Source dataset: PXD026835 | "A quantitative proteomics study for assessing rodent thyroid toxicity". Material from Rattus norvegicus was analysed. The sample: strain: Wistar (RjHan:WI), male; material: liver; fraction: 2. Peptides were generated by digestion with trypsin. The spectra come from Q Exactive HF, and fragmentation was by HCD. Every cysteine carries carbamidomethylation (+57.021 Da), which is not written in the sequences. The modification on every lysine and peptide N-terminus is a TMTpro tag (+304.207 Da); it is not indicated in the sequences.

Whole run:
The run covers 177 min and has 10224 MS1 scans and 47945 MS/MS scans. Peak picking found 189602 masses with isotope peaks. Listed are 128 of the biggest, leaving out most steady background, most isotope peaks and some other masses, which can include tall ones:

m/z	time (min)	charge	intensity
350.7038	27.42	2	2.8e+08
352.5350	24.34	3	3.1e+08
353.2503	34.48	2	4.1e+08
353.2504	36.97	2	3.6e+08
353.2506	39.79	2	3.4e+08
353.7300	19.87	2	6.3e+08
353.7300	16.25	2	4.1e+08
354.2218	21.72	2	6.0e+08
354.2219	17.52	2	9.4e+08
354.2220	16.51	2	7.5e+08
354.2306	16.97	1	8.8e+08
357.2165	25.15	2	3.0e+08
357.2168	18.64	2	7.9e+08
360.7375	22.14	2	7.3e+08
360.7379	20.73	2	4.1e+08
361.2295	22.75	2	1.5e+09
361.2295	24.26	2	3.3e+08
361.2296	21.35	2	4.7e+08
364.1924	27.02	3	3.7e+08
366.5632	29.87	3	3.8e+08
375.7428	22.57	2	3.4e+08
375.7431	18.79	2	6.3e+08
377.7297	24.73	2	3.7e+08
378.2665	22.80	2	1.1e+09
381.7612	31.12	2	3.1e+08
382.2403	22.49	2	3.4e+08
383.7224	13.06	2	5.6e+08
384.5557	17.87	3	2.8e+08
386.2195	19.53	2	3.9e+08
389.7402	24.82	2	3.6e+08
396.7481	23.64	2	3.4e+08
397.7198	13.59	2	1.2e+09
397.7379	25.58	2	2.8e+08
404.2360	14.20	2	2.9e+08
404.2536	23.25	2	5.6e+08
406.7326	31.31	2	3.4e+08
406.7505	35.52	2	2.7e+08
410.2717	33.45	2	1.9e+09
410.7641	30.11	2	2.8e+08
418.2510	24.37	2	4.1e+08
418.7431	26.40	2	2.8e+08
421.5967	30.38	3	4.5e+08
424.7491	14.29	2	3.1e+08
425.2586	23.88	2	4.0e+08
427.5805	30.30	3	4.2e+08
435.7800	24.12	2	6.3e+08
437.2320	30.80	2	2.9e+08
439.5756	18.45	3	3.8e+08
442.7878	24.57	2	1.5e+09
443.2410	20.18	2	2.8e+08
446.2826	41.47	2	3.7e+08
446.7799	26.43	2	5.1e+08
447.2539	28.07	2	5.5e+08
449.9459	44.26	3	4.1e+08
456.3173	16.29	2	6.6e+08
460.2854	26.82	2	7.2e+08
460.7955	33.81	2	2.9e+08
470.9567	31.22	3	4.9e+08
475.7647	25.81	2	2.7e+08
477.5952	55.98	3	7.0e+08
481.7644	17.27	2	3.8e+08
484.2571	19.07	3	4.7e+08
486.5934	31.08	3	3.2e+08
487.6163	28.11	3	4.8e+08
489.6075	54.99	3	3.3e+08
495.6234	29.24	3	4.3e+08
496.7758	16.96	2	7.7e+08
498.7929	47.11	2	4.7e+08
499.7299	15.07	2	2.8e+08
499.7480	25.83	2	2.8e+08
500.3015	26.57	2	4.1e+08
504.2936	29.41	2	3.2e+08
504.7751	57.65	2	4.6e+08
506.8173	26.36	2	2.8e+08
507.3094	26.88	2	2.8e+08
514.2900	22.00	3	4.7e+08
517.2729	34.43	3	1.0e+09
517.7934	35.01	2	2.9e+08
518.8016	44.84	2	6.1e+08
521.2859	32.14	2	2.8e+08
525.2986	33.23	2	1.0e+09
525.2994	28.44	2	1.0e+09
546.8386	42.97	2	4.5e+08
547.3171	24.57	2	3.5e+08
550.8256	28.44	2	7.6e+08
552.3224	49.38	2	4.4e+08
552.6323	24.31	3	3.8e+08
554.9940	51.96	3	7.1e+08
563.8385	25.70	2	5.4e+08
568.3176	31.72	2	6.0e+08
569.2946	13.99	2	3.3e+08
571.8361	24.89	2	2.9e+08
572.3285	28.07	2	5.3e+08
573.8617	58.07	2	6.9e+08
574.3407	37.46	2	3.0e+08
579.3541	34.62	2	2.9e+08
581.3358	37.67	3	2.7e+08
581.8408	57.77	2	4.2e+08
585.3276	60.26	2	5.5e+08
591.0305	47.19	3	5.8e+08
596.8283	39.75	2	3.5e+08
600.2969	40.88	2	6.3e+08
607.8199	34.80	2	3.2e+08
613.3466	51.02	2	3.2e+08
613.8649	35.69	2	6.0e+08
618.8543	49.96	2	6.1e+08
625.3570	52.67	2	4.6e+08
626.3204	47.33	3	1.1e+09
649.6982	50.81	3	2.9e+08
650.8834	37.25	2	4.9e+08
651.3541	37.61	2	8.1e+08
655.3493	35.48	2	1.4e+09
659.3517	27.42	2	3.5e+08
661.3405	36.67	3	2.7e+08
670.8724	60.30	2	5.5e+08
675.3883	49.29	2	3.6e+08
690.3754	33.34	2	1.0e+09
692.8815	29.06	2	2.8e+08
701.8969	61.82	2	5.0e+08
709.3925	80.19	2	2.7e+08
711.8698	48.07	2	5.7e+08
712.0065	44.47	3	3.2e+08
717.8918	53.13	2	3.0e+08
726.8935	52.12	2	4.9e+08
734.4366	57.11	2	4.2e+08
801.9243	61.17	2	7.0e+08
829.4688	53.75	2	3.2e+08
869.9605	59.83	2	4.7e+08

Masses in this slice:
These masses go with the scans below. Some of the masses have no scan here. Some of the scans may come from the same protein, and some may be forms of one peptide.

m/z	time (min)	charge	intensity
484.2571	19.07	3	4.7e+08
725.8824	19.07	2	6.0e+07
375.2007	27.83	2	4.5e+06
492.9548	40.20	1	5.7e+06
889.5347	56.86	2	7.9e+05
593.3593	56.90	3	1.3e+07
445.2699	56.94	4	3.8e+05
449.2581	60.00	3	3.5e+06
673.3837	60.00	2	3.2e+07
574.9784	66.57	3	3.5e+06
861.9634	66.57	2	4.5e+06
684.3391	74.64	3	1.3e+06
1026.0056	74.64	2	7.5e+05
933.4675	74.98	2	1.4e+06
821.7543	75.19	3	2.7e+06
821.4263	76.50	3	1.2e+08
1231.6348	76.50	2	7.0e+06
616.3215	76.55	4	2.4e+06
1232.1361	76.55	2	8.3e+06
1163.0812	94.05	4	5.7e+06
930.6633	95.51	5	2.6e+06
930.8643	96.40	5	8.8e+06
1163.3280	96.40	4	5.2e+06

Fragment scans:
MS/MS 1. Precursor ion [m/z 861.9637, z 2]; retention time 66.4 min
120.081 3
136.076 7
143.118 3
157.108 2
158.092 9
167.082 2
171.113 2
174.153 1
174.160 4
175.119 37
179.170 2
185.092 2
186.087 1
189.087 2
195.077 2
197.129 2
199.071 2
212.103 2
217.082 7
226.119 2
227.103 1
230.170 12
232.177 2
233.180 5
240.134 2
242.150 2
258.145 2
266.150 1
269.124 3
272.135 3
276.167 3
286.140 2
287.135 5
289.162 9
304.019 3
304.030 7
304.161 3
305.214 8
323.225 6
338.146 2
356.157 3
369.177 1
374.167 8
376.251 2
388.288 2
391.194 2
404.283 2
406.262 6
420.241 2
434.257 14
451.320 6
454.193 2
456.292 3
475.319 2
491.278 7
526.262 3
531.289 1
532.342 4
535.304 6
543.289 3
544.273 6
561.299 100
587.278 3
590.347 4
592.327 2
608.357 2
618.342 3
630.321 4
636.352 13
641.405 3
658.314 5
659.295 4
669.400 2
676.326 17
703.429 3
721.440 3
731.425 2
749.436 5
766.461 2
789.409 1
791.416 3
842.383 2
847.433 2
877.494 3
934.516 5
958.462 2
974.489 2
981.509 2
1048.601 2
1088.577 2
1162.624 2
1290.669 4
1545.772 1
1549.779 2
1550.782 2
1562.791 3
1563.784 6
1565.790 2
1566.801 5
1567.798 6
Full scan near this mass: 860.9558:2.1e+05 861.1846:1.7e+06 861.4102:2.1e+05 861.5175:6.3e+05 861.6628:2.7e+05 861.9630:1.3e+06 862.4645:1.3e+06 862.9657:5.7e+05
Identified fragments:
175.12: y1
304.16: y2
391.19: y3
561.30: y5
676.33: y6
789.41: y7
974.49: y9
434.26: b1
535.30: b2
636.35: b3
749.44: b4
877.49: b5
934.52: b6
1162.62: b8
157.11: y1-H2O
158.09: y1-NH3
287.14: y2-NH3
374.17: y3-NH3
543.29: y5-H2O
544.27: y5-NH3
658.31: y6-H2O
659.30: y6-NH3
618.34: b3-H2O
731.43: b4-H2O
406.26: a1
608.36: a3
721.44: a4
143.12: int. GL-CO
171.11: int. GL
186.09: int. QG
189.09: int. SE-CO
199.07: int. SE-H2O
217.08: int. SE
240.13: int. GLS-H2O
242.15: int. IQ
258.15: int. GLS
286.14: int. GLD
305.21: whole tag
Peptide: ETTIQGLDGLSER (0.99)

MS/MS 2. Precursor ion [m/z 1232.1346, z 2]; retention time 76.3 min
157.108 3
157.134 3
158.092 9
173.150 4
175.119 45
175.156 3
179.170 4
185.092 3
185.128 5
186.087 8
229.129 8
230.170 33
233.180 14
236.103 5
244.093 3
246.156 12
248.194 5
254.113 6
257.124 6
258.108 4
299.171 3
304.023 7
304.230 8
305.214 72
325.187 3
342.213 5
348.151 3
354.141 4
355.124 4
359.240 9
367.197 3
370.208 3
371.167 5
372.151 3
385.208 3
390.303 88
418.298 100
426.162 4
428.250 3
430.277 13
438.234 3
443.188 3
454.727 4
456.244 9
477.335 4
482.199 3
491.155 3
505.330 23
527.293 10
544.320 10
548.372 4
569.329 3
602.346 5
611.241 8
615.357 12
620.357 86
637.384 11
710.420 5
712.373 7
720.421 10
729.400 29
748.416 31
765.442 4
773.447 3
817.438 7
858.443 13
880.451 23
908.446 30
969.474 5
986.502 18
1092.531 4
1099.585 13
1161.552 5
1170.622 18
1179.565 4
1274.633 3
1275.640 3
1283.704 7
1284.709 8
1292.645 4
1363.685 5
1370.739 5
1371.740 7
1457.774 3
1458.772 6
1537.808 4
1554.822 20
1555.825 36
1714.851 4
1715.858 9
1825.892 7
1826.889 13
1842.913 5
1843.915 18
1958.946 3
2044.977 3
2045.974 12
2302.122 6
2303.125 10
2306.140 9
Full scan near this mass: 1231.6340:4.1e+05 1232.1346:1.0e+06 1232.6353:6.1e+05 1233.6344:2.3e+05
Identified fragments:
175.12: y1
246.16: y2
359.24: y3
430.28: y4
544.32: y5
615.36: y6
729.40: y7
858.44: y8
986.50: y9
1099.59: y10
1170.62: y11
1283.70: y12
1370.74: y13
1457.77: y14
1554.82: y15
1714.85: y16
1842.91: y17
2044.98: y19
418.30: b1
505.33: b2
620.36: b3
748.42: b4
908.45: b5
1092.53: b7
1179.57: b8
1292.65: b9
1363.69: b10
157.11: y1-H2O
158.09: y1-NH3
229.13: y2-NH3
342.21: y3-NH3
527.29: y5-NH3
712.37: y7-NH3
969.47: y9-NH3
1537.81: y15-NH3
1825.89: y17-NH3
602.35: b3-H2O
1161.55: b8-H2O
1274.63: b9-H2O
1715.86: b13-H2O
390.30: a1
477.34: a2
720.42: a4
880.45: a5
157.13: int. LA-CO
185.09: int. PS
185.13: int. LA
186.09: int. NA
244.09: int. DQ
257.12: int. ANA
258.11: int. QE
299.17: int. NAL
354.14: int. QEN-H2O
370.21: int. ANAL
371.17: int. NANA
372.15: int. QEN
385.21: int. PSSL
443.19: int. QENA
456.24: int. PSSLA
491.16: int. SDQC
569.33: int. PSSLAI
305.21: whole tag
1275.64: b9-H2O 13C
1284.71: y12 13C
1371.74: y13 13C
1458.77: y14 13C
1555.83: y15 13C
1826.89: y17-NH3 13C
1843.92: y17 13C
2045.97: y19 13C
Peptide: ISDQCPSSLAIQENANALAR as its M+1 isotope (0.99)

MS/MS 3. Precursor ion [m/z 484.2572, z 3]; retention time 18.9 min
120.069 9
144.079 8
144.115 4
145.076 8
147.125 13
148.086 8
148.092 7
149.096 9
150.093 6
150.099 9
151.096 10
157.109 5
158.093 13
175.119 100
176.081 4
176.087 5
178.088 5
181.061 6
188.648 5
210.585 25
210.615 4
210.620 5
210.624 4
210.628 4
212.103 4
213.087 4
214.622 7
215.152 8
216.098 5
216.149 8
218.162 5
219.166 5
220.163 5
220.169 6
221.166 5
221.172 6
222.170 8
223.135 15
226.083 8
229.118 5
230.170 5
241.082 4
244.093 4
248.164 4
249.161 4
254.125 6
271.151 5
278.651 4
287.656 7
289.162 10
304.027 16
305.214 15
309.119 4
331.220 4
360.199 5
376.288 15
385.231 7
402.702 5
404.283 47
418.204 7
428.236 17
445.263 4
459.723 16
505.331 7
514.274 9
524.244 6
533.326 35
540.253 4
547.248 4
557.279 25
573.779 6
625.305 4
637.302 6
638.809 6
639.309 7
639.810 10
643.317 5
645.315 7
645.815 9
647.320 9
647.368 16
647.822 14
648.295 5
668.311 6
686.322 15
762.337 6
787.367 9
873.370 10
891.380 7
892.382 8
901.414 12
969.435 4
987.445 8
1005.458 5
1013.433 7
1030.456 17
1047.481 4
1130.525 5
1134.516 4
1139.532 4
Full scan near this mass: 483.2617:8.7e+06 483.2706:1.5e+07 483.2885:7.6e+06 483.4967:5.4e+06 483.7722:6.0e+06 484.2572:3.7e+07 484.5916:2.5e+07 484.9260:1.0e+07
Identified fragments:
175.12: y1
331.22: y2
445.26: y3
223.14: y3++
287.66: y4++
402.70: y6++
459.72: y7++
1047.48: y8
524.24: y8++
404.28: b1
533.33: b2
647.37: b3
157.11: y1-H2O
158.09: y1-NH3
428.24: y3-NH3
214.62: y3-NH3++
557.28: y4-NH3
278.65: y4-H2O++
686.32: y5-NH3
787.37: y6-NH3
901.41: y7-NH3
1030.46: y8-NH3
376.29: a1
505.33: a2
216.10: int. NT
226.08: int. EN-H2O
244.09: int. EN
271.15: int. NR
305.21: whole tag
Peptide: VENTEENRR (0.99)

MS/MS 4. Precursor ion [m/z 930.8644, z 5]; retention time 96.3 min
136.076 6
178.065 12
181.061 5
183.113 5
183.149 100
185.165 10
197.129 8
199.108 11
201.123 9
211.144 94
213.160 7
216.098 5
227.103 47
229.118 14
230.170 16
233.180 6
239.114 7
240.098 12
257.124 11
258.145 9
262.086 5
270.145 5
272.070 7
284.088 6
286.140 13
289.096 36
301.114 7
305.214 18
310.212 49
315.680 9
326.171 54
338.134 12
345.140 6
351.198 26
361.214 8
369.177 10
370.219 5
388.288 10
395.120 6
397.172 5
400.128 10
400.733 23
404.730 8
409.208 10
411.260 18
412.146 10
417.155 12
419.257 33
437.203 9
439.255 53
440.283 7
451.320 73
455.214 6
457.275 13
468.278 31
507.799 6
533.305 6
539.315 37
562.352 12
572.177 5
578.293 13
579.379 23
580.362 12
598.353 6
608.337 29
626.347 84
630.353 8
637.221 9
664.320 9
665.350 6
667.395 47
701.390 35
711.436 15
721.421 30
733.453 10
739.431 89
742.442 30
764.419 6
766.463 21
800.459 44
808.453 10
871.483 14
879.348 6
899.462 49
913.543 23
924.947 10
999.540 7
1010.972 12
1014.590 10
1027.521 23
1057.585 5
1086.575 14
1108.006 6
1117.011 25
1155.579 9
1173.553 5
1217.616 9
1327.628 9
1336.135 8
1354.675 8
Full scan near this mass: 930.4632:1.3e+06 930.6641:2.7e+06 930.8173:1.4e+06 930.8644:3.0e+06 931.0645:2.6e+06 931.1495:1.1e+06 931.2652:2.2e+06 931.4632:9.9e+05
Identified fragments:
451.32: y1
580.36: y2
667.40: y3
766.46: y4
1057.59: y6
1217.62: y7
1354.68: y8
924.95: y12++
1010.97: y14++
1117.01: y16++
1173.55: y17++
1336.14: y20++
468.28: b1
539.32: b2
626.35: b3
739.43: b4
899.46: b5
1027.52: b6
1155.58: b7
1327.63: b9
562.35: y2-H2O
1108.01: y16-H2O++
608.34: b3-H2O
721.42: b4-H2O
440.28: a1
598.35: a3
711.44: a4
286.14: int. N[Deamidated]GL
301.11: int. QN[Deamidated]G
310.21: int. LVP
326.17: int. VEP
417.16: int. CQQ
439.26: int. PIVE
455.21: int. VEPE
637.22: int. PDGDHD
665.35: int. PIVEPE
136.08: Y immonium
305.21: whole tag
Peptide: YASICQQN[Deamidated]GLVPIVEPEVLPDGDHDLEHCQYVSEK as its M+2 isotope (0.90)

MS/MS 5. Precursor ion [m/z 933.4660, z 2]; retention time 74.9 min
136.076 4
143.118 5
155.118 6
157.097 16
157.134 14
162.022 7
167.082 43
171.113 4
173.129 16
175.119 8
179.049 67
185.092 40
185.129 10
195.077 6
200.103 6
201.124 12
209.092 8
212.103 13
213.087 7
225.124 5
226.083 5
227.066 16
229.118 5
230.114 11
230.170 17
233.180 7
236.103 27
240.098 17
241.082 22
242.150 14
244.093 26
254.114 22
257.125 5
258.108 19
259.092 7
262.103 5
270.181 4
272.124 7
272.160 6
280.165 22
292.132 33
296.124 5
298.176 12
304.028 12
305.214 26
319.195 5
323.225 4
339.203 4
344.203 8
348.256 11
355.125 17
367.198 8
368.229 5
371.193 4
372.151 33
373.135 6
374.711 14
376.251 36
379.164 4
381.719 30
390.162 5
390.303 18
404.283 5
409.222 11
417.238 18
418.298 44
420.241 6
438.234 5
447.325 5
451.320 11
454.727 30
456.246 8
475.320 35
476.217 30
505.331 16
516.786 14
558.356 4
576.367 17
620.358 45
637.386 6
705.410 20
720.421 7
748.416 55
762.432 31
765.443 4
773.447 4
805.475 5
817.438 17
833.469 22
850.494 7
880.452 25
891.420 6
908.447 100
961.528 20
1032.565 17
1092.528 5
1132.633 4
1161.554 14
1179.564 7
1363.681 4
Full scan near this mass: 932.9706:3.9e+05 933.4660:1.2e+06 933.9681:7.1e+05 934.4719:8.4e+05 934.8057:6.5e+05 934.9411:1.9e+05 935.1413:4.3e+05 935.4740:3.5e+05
Identified fragments:
262.10: y2
390.16: y3
418.30: b1
505.33: b2
620.36: b3
748.42: b4
908.45: b5
1092.53: b7
1179.56: b8
1363.68: b10
244.09: y2-H2O
372.15: y3-H2O
373.14: y3-NH3
891.42: b5-NH3
1161.55: b8-H2O
390.30: a1
720.42: a4
880.45: a5
254.11: int. PSS-H2O
272.12: int. PSS
272.16: int. SLA
371.19: int. IQE
456.25: int. PSSLA
305.21: whole tag
Peptide: ISDQCPSSLAIQEN (0.99)

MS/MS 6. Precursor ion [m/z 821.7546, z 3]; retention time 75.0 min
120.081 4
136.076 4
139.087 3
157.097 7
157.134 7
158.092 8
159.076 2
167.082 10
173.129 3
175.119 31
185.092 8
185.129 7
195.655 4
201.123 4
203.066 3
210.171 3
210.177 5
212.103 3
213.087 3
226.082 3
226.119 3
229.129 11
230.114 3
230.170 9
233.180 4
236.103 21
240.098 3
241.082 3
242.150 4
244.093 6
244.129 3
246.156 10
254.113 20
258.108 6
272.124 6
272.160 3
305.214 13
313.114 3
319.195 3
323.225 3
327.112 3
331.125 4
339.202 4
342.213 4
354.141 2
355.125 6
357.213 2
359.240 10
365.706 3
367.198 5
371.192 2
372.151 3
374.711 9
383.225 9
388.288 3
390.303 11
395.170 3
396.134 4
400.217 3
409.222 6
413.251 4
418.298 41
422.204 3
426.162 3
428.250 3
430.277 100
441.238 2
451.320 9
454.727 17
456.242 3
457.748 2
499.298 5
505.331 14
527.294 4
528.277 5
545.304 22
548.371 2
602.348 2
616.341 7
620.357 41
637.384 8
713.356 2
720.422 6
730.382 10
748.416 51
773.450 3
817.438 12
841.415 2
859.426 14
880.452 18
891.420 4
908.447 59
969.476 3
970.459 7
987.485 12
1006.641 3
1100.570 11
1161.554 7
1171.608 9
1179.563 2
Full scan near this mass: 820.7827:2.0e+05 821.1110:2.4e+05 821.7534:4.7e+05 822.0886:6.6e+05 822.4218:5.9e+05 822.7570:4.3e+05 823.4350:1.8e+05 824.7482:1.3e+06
Against scan 5, the neutral mass is about 597.32 Da heavier. Shared peaks include that scan's b1, b2, b3, b4, b5 and b8. Moved by the same mass: scan 5's y2 to 859.43 (y8 here), y3 to 987.49 (y9 here).
Identified fragments:
175.12: y1
246.16: y2
359.24: y3
430.28: y4
545.30: y5
616.34: y6
730.38: y7
859.43: y8
987.49: y9
1100.57: y10
1171.61: y11
418.30: b1
505.33: b2
620.36: b3
748.42: b4
908.45: b5
1179.56: b8
158.09: y1-NH3
229.13: y2-NH3
342.21: y3-NH3
413.25: y4-NH3
528.28: y5-NH3
713.36: y7-NH3
841.42: y8-H2O
969.48: y9-H2O
970.46: y9-NH3
602.35: b3-H2O
891.42: b5-NH3
1161.55: b8-H2O
390.30: a1
720.42: a4
880.45: a5
157.10: int. PS-CO
157.13: int. LA-CO
167.08: int. PS-H2O
173.13: int. SL-CO
185.09: int. PS
185.13: int. LA
201.12: int. SL
203.07: int. SD
230.11: int. QE-CO
240.10: int. QE-H2O
242.15: int. IQ
244.09: int. DQ
254.11: int. PSS-H2O
258.11: int. QE
272.12: int. PSS
272.16: int. SLA
313.11: int. SDQ-H2O
331.13: int. SDQ
354.14: int. QEN-H2O
371.19: int. IQE
372.15: int. QEN
456.24: int. PSSLA
305.21: whole tag
Peptide: ISDQCPSSLAIQENAN[Deamidated]ALAR (0.99)

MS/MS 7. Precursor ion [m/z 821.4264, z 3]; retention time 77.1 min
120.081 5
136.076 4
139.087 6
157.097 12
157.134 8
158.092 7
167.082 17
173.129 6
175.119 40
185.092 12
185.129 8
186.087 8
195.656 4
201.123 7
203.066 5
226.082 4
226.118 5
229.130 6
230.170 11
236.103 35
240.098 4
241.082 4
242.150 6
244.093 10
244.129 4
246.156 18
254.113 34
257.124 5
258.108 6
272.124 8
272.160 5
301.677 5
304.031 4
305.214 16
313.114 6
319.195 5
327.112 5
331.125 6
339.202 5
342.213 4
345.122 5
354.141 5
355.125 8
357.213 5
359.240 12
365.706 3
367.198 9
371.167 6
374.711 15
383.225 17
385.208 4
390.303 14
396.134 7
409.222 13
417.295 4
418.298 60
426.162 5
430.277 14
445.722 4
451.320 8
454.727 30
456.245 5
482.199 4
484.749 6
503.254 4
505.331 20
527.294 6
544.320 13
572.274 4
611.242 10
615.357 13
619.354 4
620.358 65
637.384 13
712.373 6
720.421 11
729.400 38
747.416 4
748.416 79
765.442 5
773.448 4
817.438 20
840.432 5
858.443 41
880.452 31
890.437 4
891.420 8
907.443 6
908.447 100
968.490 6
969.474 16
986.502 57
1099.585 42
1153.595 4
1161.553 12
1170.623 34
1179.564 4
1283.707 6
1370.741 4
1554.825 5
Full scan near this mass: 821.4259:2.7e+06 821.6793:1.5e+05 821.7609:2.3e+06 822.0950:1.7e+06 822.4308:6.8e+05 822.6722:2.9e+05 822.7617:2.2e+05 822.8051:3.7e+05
Relative to scan 6, this peptide measures about 0.98 Da lighter. Recurring here: that scan's b3, b4, b5, b8, y1, y2, y3 and y4. Shifted by that mass: scan 6's y5 to 544.32, y6 to 615.36, y7 to 729.40, y8 to 858.44, y9 to 986.50.
Identified fragments:
175.12: y1
246.16: y2
359.24: y3
430.28: y4
544.32: y5
615.36: y6
729.40: y7
858.44: y8
986.50: y9
1099.59: y10
1170.62: y11
1283.71: y12
1370.74: y13
1554.83: y15
418.30: b1
505.33: b2
620.36: b3
748.42: b4
908.45: b5
1179.56: b8
158.09: y1-NH3
229.13: y2-NH3
342.21: y3-NH3
527.29: y5-NH3
712.37: y7-NH3
840.43: y8-H2O
968.49: y9-H2O
969.47: y9-NH3
484.75: y9-H2O++
1153.60: y11-NH3
890.44: b5-H2O
891.42: b5-NH3
1161.55: b8-H2O
390.30: a1
720.42: a4
880.45: a5
157.10: int. PS-CO
157.13: int. LA-CO
167.08: int. PS-H2O
173.13: int. SL-CO
185.09: int. PS
185.13: int. LA
186.09: int. NA
201.12: int. SL
203.07: int. SD
240.10: int. QE-H2O
242.15: int. IQ
244.09: int. DQ
254.11: int. PSS-H2O
257.12: int. ANA
258.11: int. QE
272.12: int. PSS
272.16: int. SLA
313.11: int. SDQ-H2O
327.11: int. CPS-H2O
331.13: int. SDQ
345.12: int. CPS
371.17: int. NANA
385.21: int. PSSL
456.25: int. PSSLA
305.21: whole tag
Peptide: ISDQCPSSLAIQENANALAR (0.99)

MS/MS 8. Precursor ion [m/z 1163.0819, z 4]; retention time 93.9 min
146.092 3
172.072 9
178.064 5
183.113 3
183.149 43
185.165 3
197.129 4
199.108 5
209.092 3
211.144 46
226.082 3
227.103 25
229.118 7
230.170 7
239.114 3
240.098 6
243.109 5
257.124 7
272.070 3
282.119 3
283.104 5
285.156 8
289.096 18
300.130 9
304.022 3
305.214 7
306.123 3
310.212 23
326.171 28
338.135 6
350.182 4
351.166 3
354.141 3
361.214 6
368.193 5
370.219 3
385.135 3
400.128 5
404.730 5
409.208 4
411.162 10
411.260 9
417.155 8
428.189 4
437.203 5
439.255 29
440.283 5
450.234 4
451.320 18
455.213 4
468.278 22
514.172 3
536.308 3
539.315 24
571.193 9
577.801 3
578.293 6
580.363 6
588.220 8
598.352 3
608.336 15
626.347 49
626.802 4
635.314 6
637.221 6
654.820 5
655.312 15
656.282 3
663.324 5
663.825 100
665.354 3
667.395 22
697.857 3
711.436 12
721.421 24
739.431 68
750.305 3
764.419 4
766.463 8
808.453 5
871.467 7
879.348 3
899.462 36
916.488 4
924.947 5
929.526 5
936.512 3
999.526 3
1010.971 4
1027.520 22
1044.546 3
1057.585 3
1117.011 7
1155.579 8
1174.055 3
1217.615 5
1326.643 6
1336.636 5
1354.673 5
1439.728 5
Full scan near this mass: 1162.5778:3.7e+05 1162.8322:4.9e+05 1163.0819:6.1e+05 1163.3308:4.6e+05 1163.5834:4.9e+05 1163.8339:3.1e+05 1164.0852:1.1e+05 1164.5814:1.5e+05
Identified fragments:
451.32: y1
580.36: y2
667.40: y3
766.46: y4
929.53: y5
1057.59: y6
1217.62: y7
1354.67: y8
924.95: y12++
655.31: y13+++
1010.97: y14++
1117.01: y16++
468.28: b1
539.32: b2
626.35: b3
739.43: b4
899.46: b5
1027.52: b6
1155.58: b7
1326.64: b9
1439.73: b10
608.34: b3-H2O
721.42: b4-H2O
440.28: a1
598.35: a3
711.44: a4
871.47: a5
999.53: a6
285.16: int. NGL
300.13: int. QNG
310.21: int. LVP
326.17: int. VEP
385.14: int. PDGD
417.16: int. CQQ
428.19: int. QQNG
439.26: int. PIVE
455.21: int. VEPE
536.31: int. PIVEP
637.22: int. PDGDHD
665.35: int. PIVEPE
305.21: whole tag
Peptide: YASICQQNGLVPIVEPEVLPDGDHDLEHCQYVSEK as its M+2 isotope (0.99)

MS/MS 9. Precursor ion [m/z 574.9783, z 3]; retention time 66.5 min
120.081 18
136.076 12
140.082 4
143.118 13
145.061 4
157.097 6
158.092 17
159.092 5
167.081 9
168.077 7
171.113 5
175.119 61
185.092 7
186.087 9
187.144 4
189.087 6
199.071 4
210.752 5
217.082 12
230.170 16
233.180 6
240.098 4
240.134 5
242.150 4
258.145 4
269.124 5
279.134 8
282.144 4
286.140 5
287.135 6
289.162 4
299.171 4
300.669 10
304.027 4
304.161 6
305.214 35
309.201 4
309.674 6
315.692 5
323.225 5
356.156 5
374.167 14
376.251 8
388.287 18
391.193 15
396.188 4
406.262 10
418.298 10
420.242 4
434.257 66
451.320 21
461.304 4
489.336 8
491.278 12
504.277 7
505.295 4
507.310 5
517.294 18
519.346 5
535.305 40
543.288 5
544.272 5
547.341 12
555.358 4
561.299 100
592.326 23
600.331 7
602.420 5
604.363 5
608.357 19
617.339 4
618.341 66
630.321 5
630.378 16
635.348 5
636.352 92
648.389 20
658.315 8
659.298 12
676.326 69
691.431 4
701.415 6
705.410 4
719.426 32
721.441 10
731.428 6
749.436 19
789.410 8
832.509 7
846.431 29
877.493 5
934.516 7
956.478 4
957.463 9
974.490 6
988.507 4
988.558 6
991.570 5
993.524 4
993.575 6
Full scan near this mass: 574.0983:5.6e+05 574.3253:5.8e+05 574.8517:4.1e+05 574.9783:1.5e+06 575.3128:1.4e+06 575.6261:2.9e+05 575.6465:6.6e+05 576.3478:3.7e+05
The same neutral mass as scan 1, at another charge and at about the same time. Recurring here: that scan's b6, y1, y2, y3, y5, y6, y7 and y9.
Identified fragments:
175.12: y1
304.16: y2
391.19: y3
504.28: y4
561.30: y5
676.33: y6
789.41: y7
846.43: y8
974.49: y9
434.26: b1
535.31: b2
636.35: b3
749.44: b4
877.49: b5
934.52: b6
158.09: y1-NH3
287.14: y2-NH3
374.17: y3-NH3
543.29: y5-H2O
544.27: y5-NH3
658.32: y6-H2O
659.30: y6-NH3
956.48: y9-H2O
957.46: y9-NH3
517.29: b2-H2O
618.34: b3-H2O
731.43: b4-H2O
406.26: a1
507.31: a2
608.36: a3
721.44: a4
143.12: int. GL-CO
171.11: int. GL
186.09: int. QG
189.09: int. SE-CO
199.07: int. SE-H2O
217.08: int. SE
240.13: int. GLS-H2O
242.15: int. IQ
258.15: int. GLS
286.14: int. GLD
299.17: int. IQG
305.21: whole tag
Peptide: ETTIQGLDGLSER (0.99)

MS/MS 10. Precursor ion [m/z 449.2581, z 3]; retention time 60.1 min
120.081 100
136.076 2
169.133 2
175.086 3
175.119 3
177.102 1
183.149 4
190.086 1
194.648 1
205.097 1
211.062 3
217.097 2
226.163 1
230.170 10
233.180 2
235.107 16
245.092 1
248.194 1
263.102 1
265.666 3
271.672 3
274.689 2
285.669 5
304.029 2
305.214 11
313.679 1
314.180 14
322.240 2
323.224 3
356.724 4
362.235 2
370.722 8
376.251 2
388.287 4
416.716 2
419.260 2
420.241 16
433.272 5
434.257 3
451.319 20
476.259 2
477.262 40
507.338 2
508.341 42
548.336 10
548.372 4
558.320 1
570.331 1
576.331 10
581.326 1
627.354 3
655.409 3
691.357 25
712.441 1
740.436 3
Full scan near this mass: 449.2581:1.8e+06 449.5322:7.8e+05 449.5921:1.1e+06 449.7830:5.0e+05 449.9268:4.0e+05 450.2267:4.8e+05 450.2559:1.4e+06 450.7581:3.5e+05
Identified fragments:
451.32: y1
226.16: y1++
508.34: y2
655.41: y3
420.24: b1
477.26: b2
576.33: b3
691.36: b4
558.32: b3-H2O
548.34: a3
177.10: int. FG-CO
205.10: int. FG
235.11: int. DF-CO
263.10: int. DF
120.08: F immonium
305.21: whole tag
Peptide: DGVDFGK (0.99)

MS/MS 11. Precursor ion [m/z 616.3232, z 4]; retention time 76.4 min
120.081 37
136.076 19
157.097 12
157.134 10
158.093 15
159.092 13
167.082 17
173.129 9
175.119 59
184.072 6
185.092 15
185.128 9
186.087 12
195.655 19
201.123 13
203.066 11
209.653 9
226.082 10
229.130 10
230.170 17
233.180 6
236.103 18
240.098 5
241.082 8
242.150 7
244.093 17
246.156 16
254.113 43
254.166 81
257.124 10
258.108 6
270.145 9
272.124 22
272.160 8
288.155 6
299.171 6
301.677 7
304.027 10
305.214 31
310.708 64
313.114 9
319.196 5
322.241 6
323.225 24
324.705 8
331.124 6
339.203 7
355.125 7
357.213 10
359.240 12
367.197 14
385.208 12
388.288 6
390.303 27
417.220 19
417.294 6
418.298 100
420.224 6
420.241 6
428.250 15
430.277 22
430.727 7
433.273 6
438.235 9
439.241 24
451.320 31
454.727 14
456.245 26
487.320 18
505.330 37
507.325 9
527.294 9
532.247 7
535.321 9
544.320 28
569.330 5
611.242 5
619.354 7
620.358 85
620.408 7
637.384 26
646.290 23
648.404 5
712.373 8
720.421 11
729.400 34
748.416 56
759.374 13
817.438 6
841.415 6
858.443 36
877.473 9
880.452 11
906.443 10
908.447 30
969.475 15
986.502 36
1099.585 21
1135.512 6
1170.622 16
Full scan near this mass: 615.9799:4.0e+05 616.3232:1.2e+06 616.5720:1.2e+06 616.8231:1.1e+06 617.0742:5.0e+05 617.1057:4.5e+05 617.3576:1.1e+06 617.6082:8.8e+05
The same neutral mass as scan 7, at another charge. Shared peaks include scan 7's y3, y4, y5, y7, y8, y9, y10 and y11.
Identified fragments:
175.12: y1
246.16: y2
359.24: y3
430.28: y4
544.32: y5
729.40: y7
858.44: y8
986.50: y9
1099.59: y10
1170.62: y11
418.30: b1
505.33: b2
620.36: b3
748.42: b4
908.45: b5
158.09: y1-NH3
229.13: y2-NH3
527.29: y5-NH3
712.37: y7-NH3
841.42: y8-NH3
969.48: y9-NH3
487.32: b2-H2O
390.30: a1
720.42: a4
880.45: a5
254.11: int. PSS-H2O
257.12: int. ANA
270.15: int. SSL-H2O
272.12: int. PSS
272.16: int. SLA
288.16: int. SSL
299.17: int. NAL
313.11: int. SDQ-H2O
331.12: int. SDQ
385.21: int. PSSL
456.25: int. PSSLA
569.33: int. PSSLAI
305.21: whole tag
Peptide: ISDQCPSSLAIQENANALAR (0.99)

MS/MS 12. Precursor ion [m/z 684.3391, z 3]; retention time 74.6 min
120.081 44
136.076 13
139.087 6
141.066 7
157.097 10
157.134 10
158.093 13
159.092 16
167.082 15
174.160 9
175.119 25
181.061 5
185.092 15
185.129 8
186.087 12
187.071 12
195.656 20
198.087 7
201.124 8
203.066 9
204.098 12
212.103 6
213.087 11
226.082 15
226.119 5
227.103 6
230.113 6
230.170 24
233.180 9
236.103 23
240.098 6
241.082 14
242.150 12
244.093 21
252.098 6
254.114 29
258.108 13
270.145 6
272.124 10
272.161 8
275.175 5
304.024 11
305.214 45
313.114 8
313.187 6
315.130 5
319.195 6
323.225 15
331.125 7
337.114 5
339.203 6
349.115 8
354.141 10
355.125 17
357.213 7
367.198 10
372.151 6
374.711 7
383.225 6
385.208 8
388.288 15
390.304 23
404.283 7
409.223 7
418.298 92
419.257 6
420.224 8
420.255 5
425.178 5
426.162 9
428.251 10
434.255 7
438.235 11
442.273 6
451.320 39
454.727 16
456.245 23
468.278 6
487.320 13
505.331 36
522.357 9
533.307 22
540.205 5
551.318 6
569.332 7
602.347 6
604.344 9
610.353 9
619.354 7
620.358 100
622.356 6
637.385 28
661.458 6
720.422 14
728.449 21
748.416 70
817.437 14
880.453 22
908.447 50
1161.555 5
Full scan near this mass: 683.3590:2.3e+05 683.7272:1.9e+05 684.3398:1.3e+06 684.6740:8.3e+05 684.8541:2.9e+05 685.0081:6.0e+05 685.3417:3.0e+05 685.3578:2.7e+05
Compared with scan 5, this peptide measures about 185.08 Da heavier. Recurring here: that scan's b1, b2, b3, b4 and b5.
Identified fragments:
204.10: y2
418.30: b1
505.33: b2
620.36: b3
748.42: b4
908.45: b5
186.09: y2-H2O
187.07: y2-NH3
487.32: b2-H2O
602.35: b3-H2O
1161.56: b8-H2O
390.30: a1
720.42: a4
880.45: a5
254.11: int. PSS-H2O
272.12: int. PSS
272.16: int. SLA
313.11: int. SDQ-H2O
313.19: int. AIQ
315.13: int. ENA
331.13: int. SDQ
354.14: int. QEN-H2O
372.15: int. QEN
385.21: int. PSSL
456.25: int. PSSLA
569.33: int. PSSLAI
305.21: whole tag
Peptide: ISDQCPSSLAIQENAN (0.90)

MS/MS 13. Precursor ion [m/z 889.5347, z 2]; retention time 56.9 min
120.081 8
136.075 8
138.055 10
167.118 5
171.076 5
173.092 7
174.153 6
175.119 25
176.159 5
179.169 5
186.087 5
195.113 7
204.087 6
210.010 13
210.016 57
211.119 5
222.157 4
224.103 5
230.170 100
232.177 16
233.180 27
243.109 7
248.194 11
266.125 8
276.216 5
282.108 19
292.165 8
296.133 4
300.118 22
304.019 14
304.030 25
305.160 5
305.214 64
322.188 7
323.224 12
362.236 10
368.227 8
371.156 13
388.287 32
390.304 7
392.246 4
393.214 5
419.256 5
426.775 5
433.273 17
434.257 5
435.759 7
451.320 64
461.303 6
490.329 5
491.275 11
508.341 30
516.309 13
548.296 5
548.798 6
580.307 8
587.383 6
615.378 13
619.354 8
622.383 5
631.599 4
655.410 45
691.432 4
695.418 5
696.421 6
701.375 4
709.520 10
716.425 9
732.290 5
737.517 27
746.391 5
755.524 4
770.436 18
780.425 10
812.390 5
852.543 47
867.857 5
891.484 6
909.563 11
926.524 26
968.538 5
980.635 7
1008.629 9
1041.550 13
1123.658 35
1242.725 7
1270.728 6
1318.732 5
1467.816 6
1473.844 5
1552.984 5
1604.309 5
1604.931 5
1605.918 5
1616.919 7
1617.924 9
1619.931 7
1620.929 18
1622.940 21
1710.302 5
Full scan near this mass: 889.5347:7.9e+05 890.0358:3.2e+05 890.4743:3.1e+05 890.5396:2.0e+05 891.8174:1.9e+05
Relative to scan 10, this peptide measures about 432.30 Da heavier. The peaks in common include scan 10's y1, y2 and y3. Shifted by that mass: scan 10's b1 to 852.54 (b2 here), b2 to 909.56 (b3 here), b3 to 1008.63 (b4 here), b4 to 1123.66 (b5 here).
Identified fragments:
451.32: y1
508.34: y2
655.41: y3
770.44: y4
926.52: y6
1041.55: y7
737.52: b1
852.54: b2
909.56: b3
1008.63: b4
1123.66: b5
1270.73: b6
490.33: y2-H2O
709.52: a1
980.64: a4
1242.73: a6
120.08: F immonium
305.21: whole tag
Peptide: KDGVDFGK (0.99)

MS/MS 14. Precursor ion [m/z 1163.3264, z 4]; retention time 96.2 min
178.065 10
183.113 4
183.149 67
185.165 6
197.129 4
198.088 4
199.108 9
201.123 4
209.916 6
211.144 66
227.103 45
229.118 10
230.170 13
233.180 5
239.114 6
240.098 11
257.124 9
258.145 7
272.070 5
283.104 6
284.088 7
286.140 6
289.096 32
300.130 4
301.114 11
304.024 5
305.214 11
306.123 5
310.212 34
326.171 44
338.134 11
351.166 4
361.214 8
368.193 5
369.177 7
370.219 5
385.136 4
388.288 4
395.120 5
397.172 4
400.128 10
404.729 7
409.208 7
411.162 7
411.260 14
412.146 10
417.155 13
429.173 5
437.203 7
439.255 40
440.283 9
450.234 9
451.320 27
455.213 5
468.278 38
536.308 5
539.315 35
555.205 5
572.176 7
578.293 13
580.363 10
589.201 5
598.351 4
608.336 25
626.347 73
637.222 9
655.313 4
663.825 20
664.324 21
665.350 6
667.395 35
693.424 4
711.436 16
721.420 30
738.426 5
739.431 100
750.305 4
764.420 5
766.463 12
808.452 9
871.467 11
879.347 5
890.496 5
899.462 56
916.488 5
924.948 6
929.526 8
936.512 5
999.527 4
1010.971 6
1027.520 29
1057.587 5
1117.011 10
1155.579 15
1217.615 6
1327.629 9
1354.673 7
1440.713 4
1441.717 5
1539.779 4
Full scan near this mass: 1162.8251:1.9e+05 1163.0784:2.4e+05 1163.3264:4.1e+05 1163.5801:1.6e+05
Identified fragments:
451.32: y1
580.36: y2
667.40: y3
766.46: y4
929.53: y5
1057.59: y6
1217.62: y7
1354.67: y8
924.95: y12++
655.31: y13+++
1010.97: y14++
1117.01: y16++
468.28: b1
539.32: b2
626.35: b3
739.43: b4
899.46: b5
1027.52: b6
1155.58: b7
1327.63: b9
1440.71: b10
1539.78: b11
608.34: b3-H2O
721.42: b4-H2O
440.28: a1
598.35: a3
711.44: a4
871.47: a5
999.53: a6
183.11: int. SI-H2O
183.15: int. PI-CO
197.13: int. VP
199.11: int. EP-CO
201.12: int. SI
211.14: int. PI
227.10: int. EP
229.12: int. VE
257.12: int. QQ
286.14: int. N[Deamidated]GL
289.10: int. CQ
301.11: int. QN[Deamidated]G
310.21: int. LVP
326.17: int. VEP
385.14: int. PDGD
417.16: int. CQQ
429.17: int. QQN[Deamidated]G
439.26: int. PIVE
455.21: int. VEPE
536.31: int. PIVEP
637.22: int. PDGDHD
665.35: int. PIVEPE
305.21: whole tag
1441.72: b10 13C
Peptide: YASICQQN[Deamidated]GLVPIVEPEVLPDGDHDLEHCQYVSEK as its M+2 isotope (0.90)

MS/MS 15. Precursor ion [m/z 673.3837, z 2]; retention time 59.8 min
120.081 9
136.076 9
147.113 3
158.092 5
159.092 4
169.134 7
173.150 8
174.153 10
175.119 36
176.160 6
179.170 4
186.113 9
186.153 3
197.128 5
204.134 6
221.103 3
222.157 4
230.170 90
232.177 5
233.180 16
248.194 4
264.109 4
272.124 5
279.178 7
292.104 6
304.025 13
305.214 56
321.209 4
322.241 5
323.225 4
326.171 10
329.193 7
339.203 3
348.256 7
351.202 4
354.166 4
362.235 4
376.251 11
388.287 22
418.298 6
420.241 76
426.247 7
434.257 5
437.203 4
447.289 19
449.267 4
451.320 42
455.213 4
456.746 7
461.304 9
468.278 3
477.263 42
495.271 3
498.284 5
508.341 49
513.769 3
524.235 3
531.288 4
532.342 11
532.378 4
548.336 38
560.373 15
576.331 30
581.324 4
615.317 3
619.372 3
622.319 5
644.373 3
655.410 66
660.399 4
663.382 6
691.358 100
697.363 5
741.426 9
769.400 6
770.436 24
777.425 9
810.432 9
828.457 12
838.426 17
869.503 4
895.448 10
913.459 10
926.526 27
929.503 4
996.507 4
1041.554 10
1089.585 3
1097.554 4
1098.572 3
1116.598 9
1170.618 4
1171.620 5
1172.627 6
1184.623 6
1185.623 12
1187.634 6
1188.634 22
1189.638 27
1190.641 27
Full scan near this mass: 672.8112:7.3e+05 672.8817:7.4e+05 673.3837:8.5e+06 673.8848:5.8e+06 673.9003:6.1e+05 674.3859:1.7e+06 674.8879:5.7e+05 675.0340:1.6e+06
Same neutral mass as scan 10, at another charge and at about the same time. Recurring here: that scan's b1, b2, b3, b4, y1, y2 and y3.
Identified fragments:
451.32: y1
508.34: y2
655.41: y3
770.44: y4
869.50: y5
926.53: y6
420.24: b1
477.26: b2
576.33: b3
691.36: b4
838.43: b5
895.45: b6
426.25: y5-H2O++
449.27: a2
548.34: a3
810.43: a5
272.12: int. GVD
120.08: F immonium
305.21: whole tag
Peptide: DGVDFGK (0.99)

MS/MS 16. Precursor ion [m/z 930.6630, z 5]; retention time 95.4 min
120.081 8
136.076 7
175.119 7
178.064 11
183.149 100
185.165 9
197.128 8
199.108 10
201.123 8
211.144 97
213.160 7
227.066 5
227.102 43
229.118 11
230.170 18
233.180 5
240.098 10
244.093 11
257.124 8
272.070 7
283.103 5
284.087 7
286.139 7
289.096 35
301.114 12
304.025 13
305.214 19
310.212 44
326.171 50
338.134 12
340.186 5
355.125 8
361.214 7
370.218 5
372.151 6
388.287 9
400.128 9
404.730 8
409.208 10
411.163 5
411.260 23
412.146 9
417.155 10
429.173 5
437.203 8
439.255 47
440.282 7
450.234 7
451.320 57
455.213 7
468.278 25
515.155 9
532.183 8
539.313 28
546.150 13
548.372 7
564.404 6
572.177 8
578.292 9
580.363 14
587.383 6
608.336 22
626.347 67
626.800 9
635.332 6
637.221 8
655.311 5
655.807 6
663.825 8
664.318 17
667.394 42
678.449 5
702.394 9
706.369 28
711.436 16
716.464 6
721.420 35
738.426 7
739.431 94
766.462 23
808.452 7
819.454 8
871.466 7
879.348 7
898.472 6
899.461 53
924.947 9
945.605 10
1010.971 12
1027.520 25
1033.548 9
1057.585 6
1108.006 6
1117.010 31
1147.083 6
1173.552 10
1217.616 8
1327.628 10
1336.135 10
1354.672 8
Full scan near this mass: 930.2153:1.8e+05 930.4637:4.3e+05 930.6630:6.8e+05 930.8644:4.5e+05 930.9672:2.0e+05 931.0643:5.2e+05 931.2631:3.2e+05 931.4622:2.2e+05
Identified fragments:
451.32: y1
580.36: y2
667.39: y3
766.46: y4
1057.59: y6
1217.62: y7
1354.67: y8
924.95: y12++
655.31: y13+++
1010.97: y14++
1117.01: y16++
1173.55: y17++
1336.14: y20++
468.28: b1
539.31: b2
626.35: b3
739.43: b4
899.46: b5
1027.52: b6
1327.63: b9
1108.01: y16-H2O++
608.34: b3-H2O
721.42: b4-H2O
440.28: a1
711.44: a4
871.47: a5
286.14: int. N[Deamidated]GL
301.11: int. QN[Deamidated]G
310.21: int. LVP
326.17: int. VEP
372.15: int. QQN[Deamidated]
417.16: int. CQQ
429.17: int. QQN[Deamidated]G
439.26: int. PIVE
455.21: int. VEPE
532.18: int. CQQN[Deamidated]
637.22: int. PDGDHD
136.08: Y immonium
305.21: whole tag
Peptide: YASICQQN[Deamidated]GLVPIVEPEVLPDGDHDLEHCQYVSEK as its M+1 isotope (0.90)

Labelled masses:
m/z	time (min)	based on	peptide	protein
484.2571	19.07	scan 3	VENTEENRR	Aldob (or a close relative)
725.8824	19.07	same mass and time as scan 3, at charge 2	VENTEENRR	Aldob (or a close relative)
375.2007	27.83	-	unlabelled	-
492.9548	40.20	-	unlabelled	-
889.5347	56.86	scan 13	KDGVDFGK	Aldob
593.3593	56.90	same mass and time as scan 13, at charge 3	KDGVDFGK	Aldob
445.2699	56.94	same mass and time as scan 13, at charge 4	KDGVDFGK	Aldob
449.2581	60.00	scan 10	DGVDFGK	Aldob
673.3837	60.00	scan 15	DGVDFGK	Aldob
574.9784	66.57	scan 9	ETTIQGLDGLSER	Aldob
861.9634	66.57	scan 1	ETTIQGLDGLSER	Aldob
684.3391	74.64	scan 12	ISDQCPSSLAIQENAN	Aldob
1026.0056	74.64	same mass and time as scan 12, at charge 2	ISDQCPSSLAIQENAN	Aldob
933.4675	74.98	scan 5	ISDQCPSSLAIQEN	Aldob
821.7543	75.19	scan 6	ISDQCPSSLAIQENAN[Deamidated]ALAR	Aldob
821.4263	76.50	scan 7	ISDQCPSSLAIQENANALAR	Aldob
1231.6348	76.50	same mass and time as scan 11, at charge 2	ISDQCPSSLAIQENANALAR	Aldob
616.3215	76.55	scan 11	ISDQCPSSLAIQENANALAR	Aldob
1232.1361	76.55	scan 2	ISDQCPSSLAIQENANALAR as its M+1 isotope	Aldob
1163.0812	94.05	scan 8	YASICQQNGLVPIVEPEVLPDGDHDLEHCQYVSEK as its M+2 isotope	Aldob
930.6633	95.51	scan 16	YASICQQN[Deamidated]GLVPIVEPEVLPDGDHDLEHCQYVSEK as its M+1 isotope	Aldob
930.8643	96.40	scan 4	YASICQQN[Deamidated]GLVPIVEPEVLPDGDHDLEHCQYVSEK as its M+2 isotope	Aldob
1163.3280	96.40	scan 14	YASICQQN[Deamidated]GLVPIVEPEVLPDGDHDLEHCQYVSEK as its M+2 isotope	Aldob

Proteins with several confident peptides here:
- Scans 1, 2, 3, 4, 5, 6, 7, 8, 9, 10, 11, 12, 13, 14, 15 and 16: 8 peptides of Fructose-bisphosphate aldolase B (Aldob, P00884). These scans cover residues 49-57, 122-134, 140-147 and 154-208 of its 364 residues. 1 of the peptides could also come from a close relative.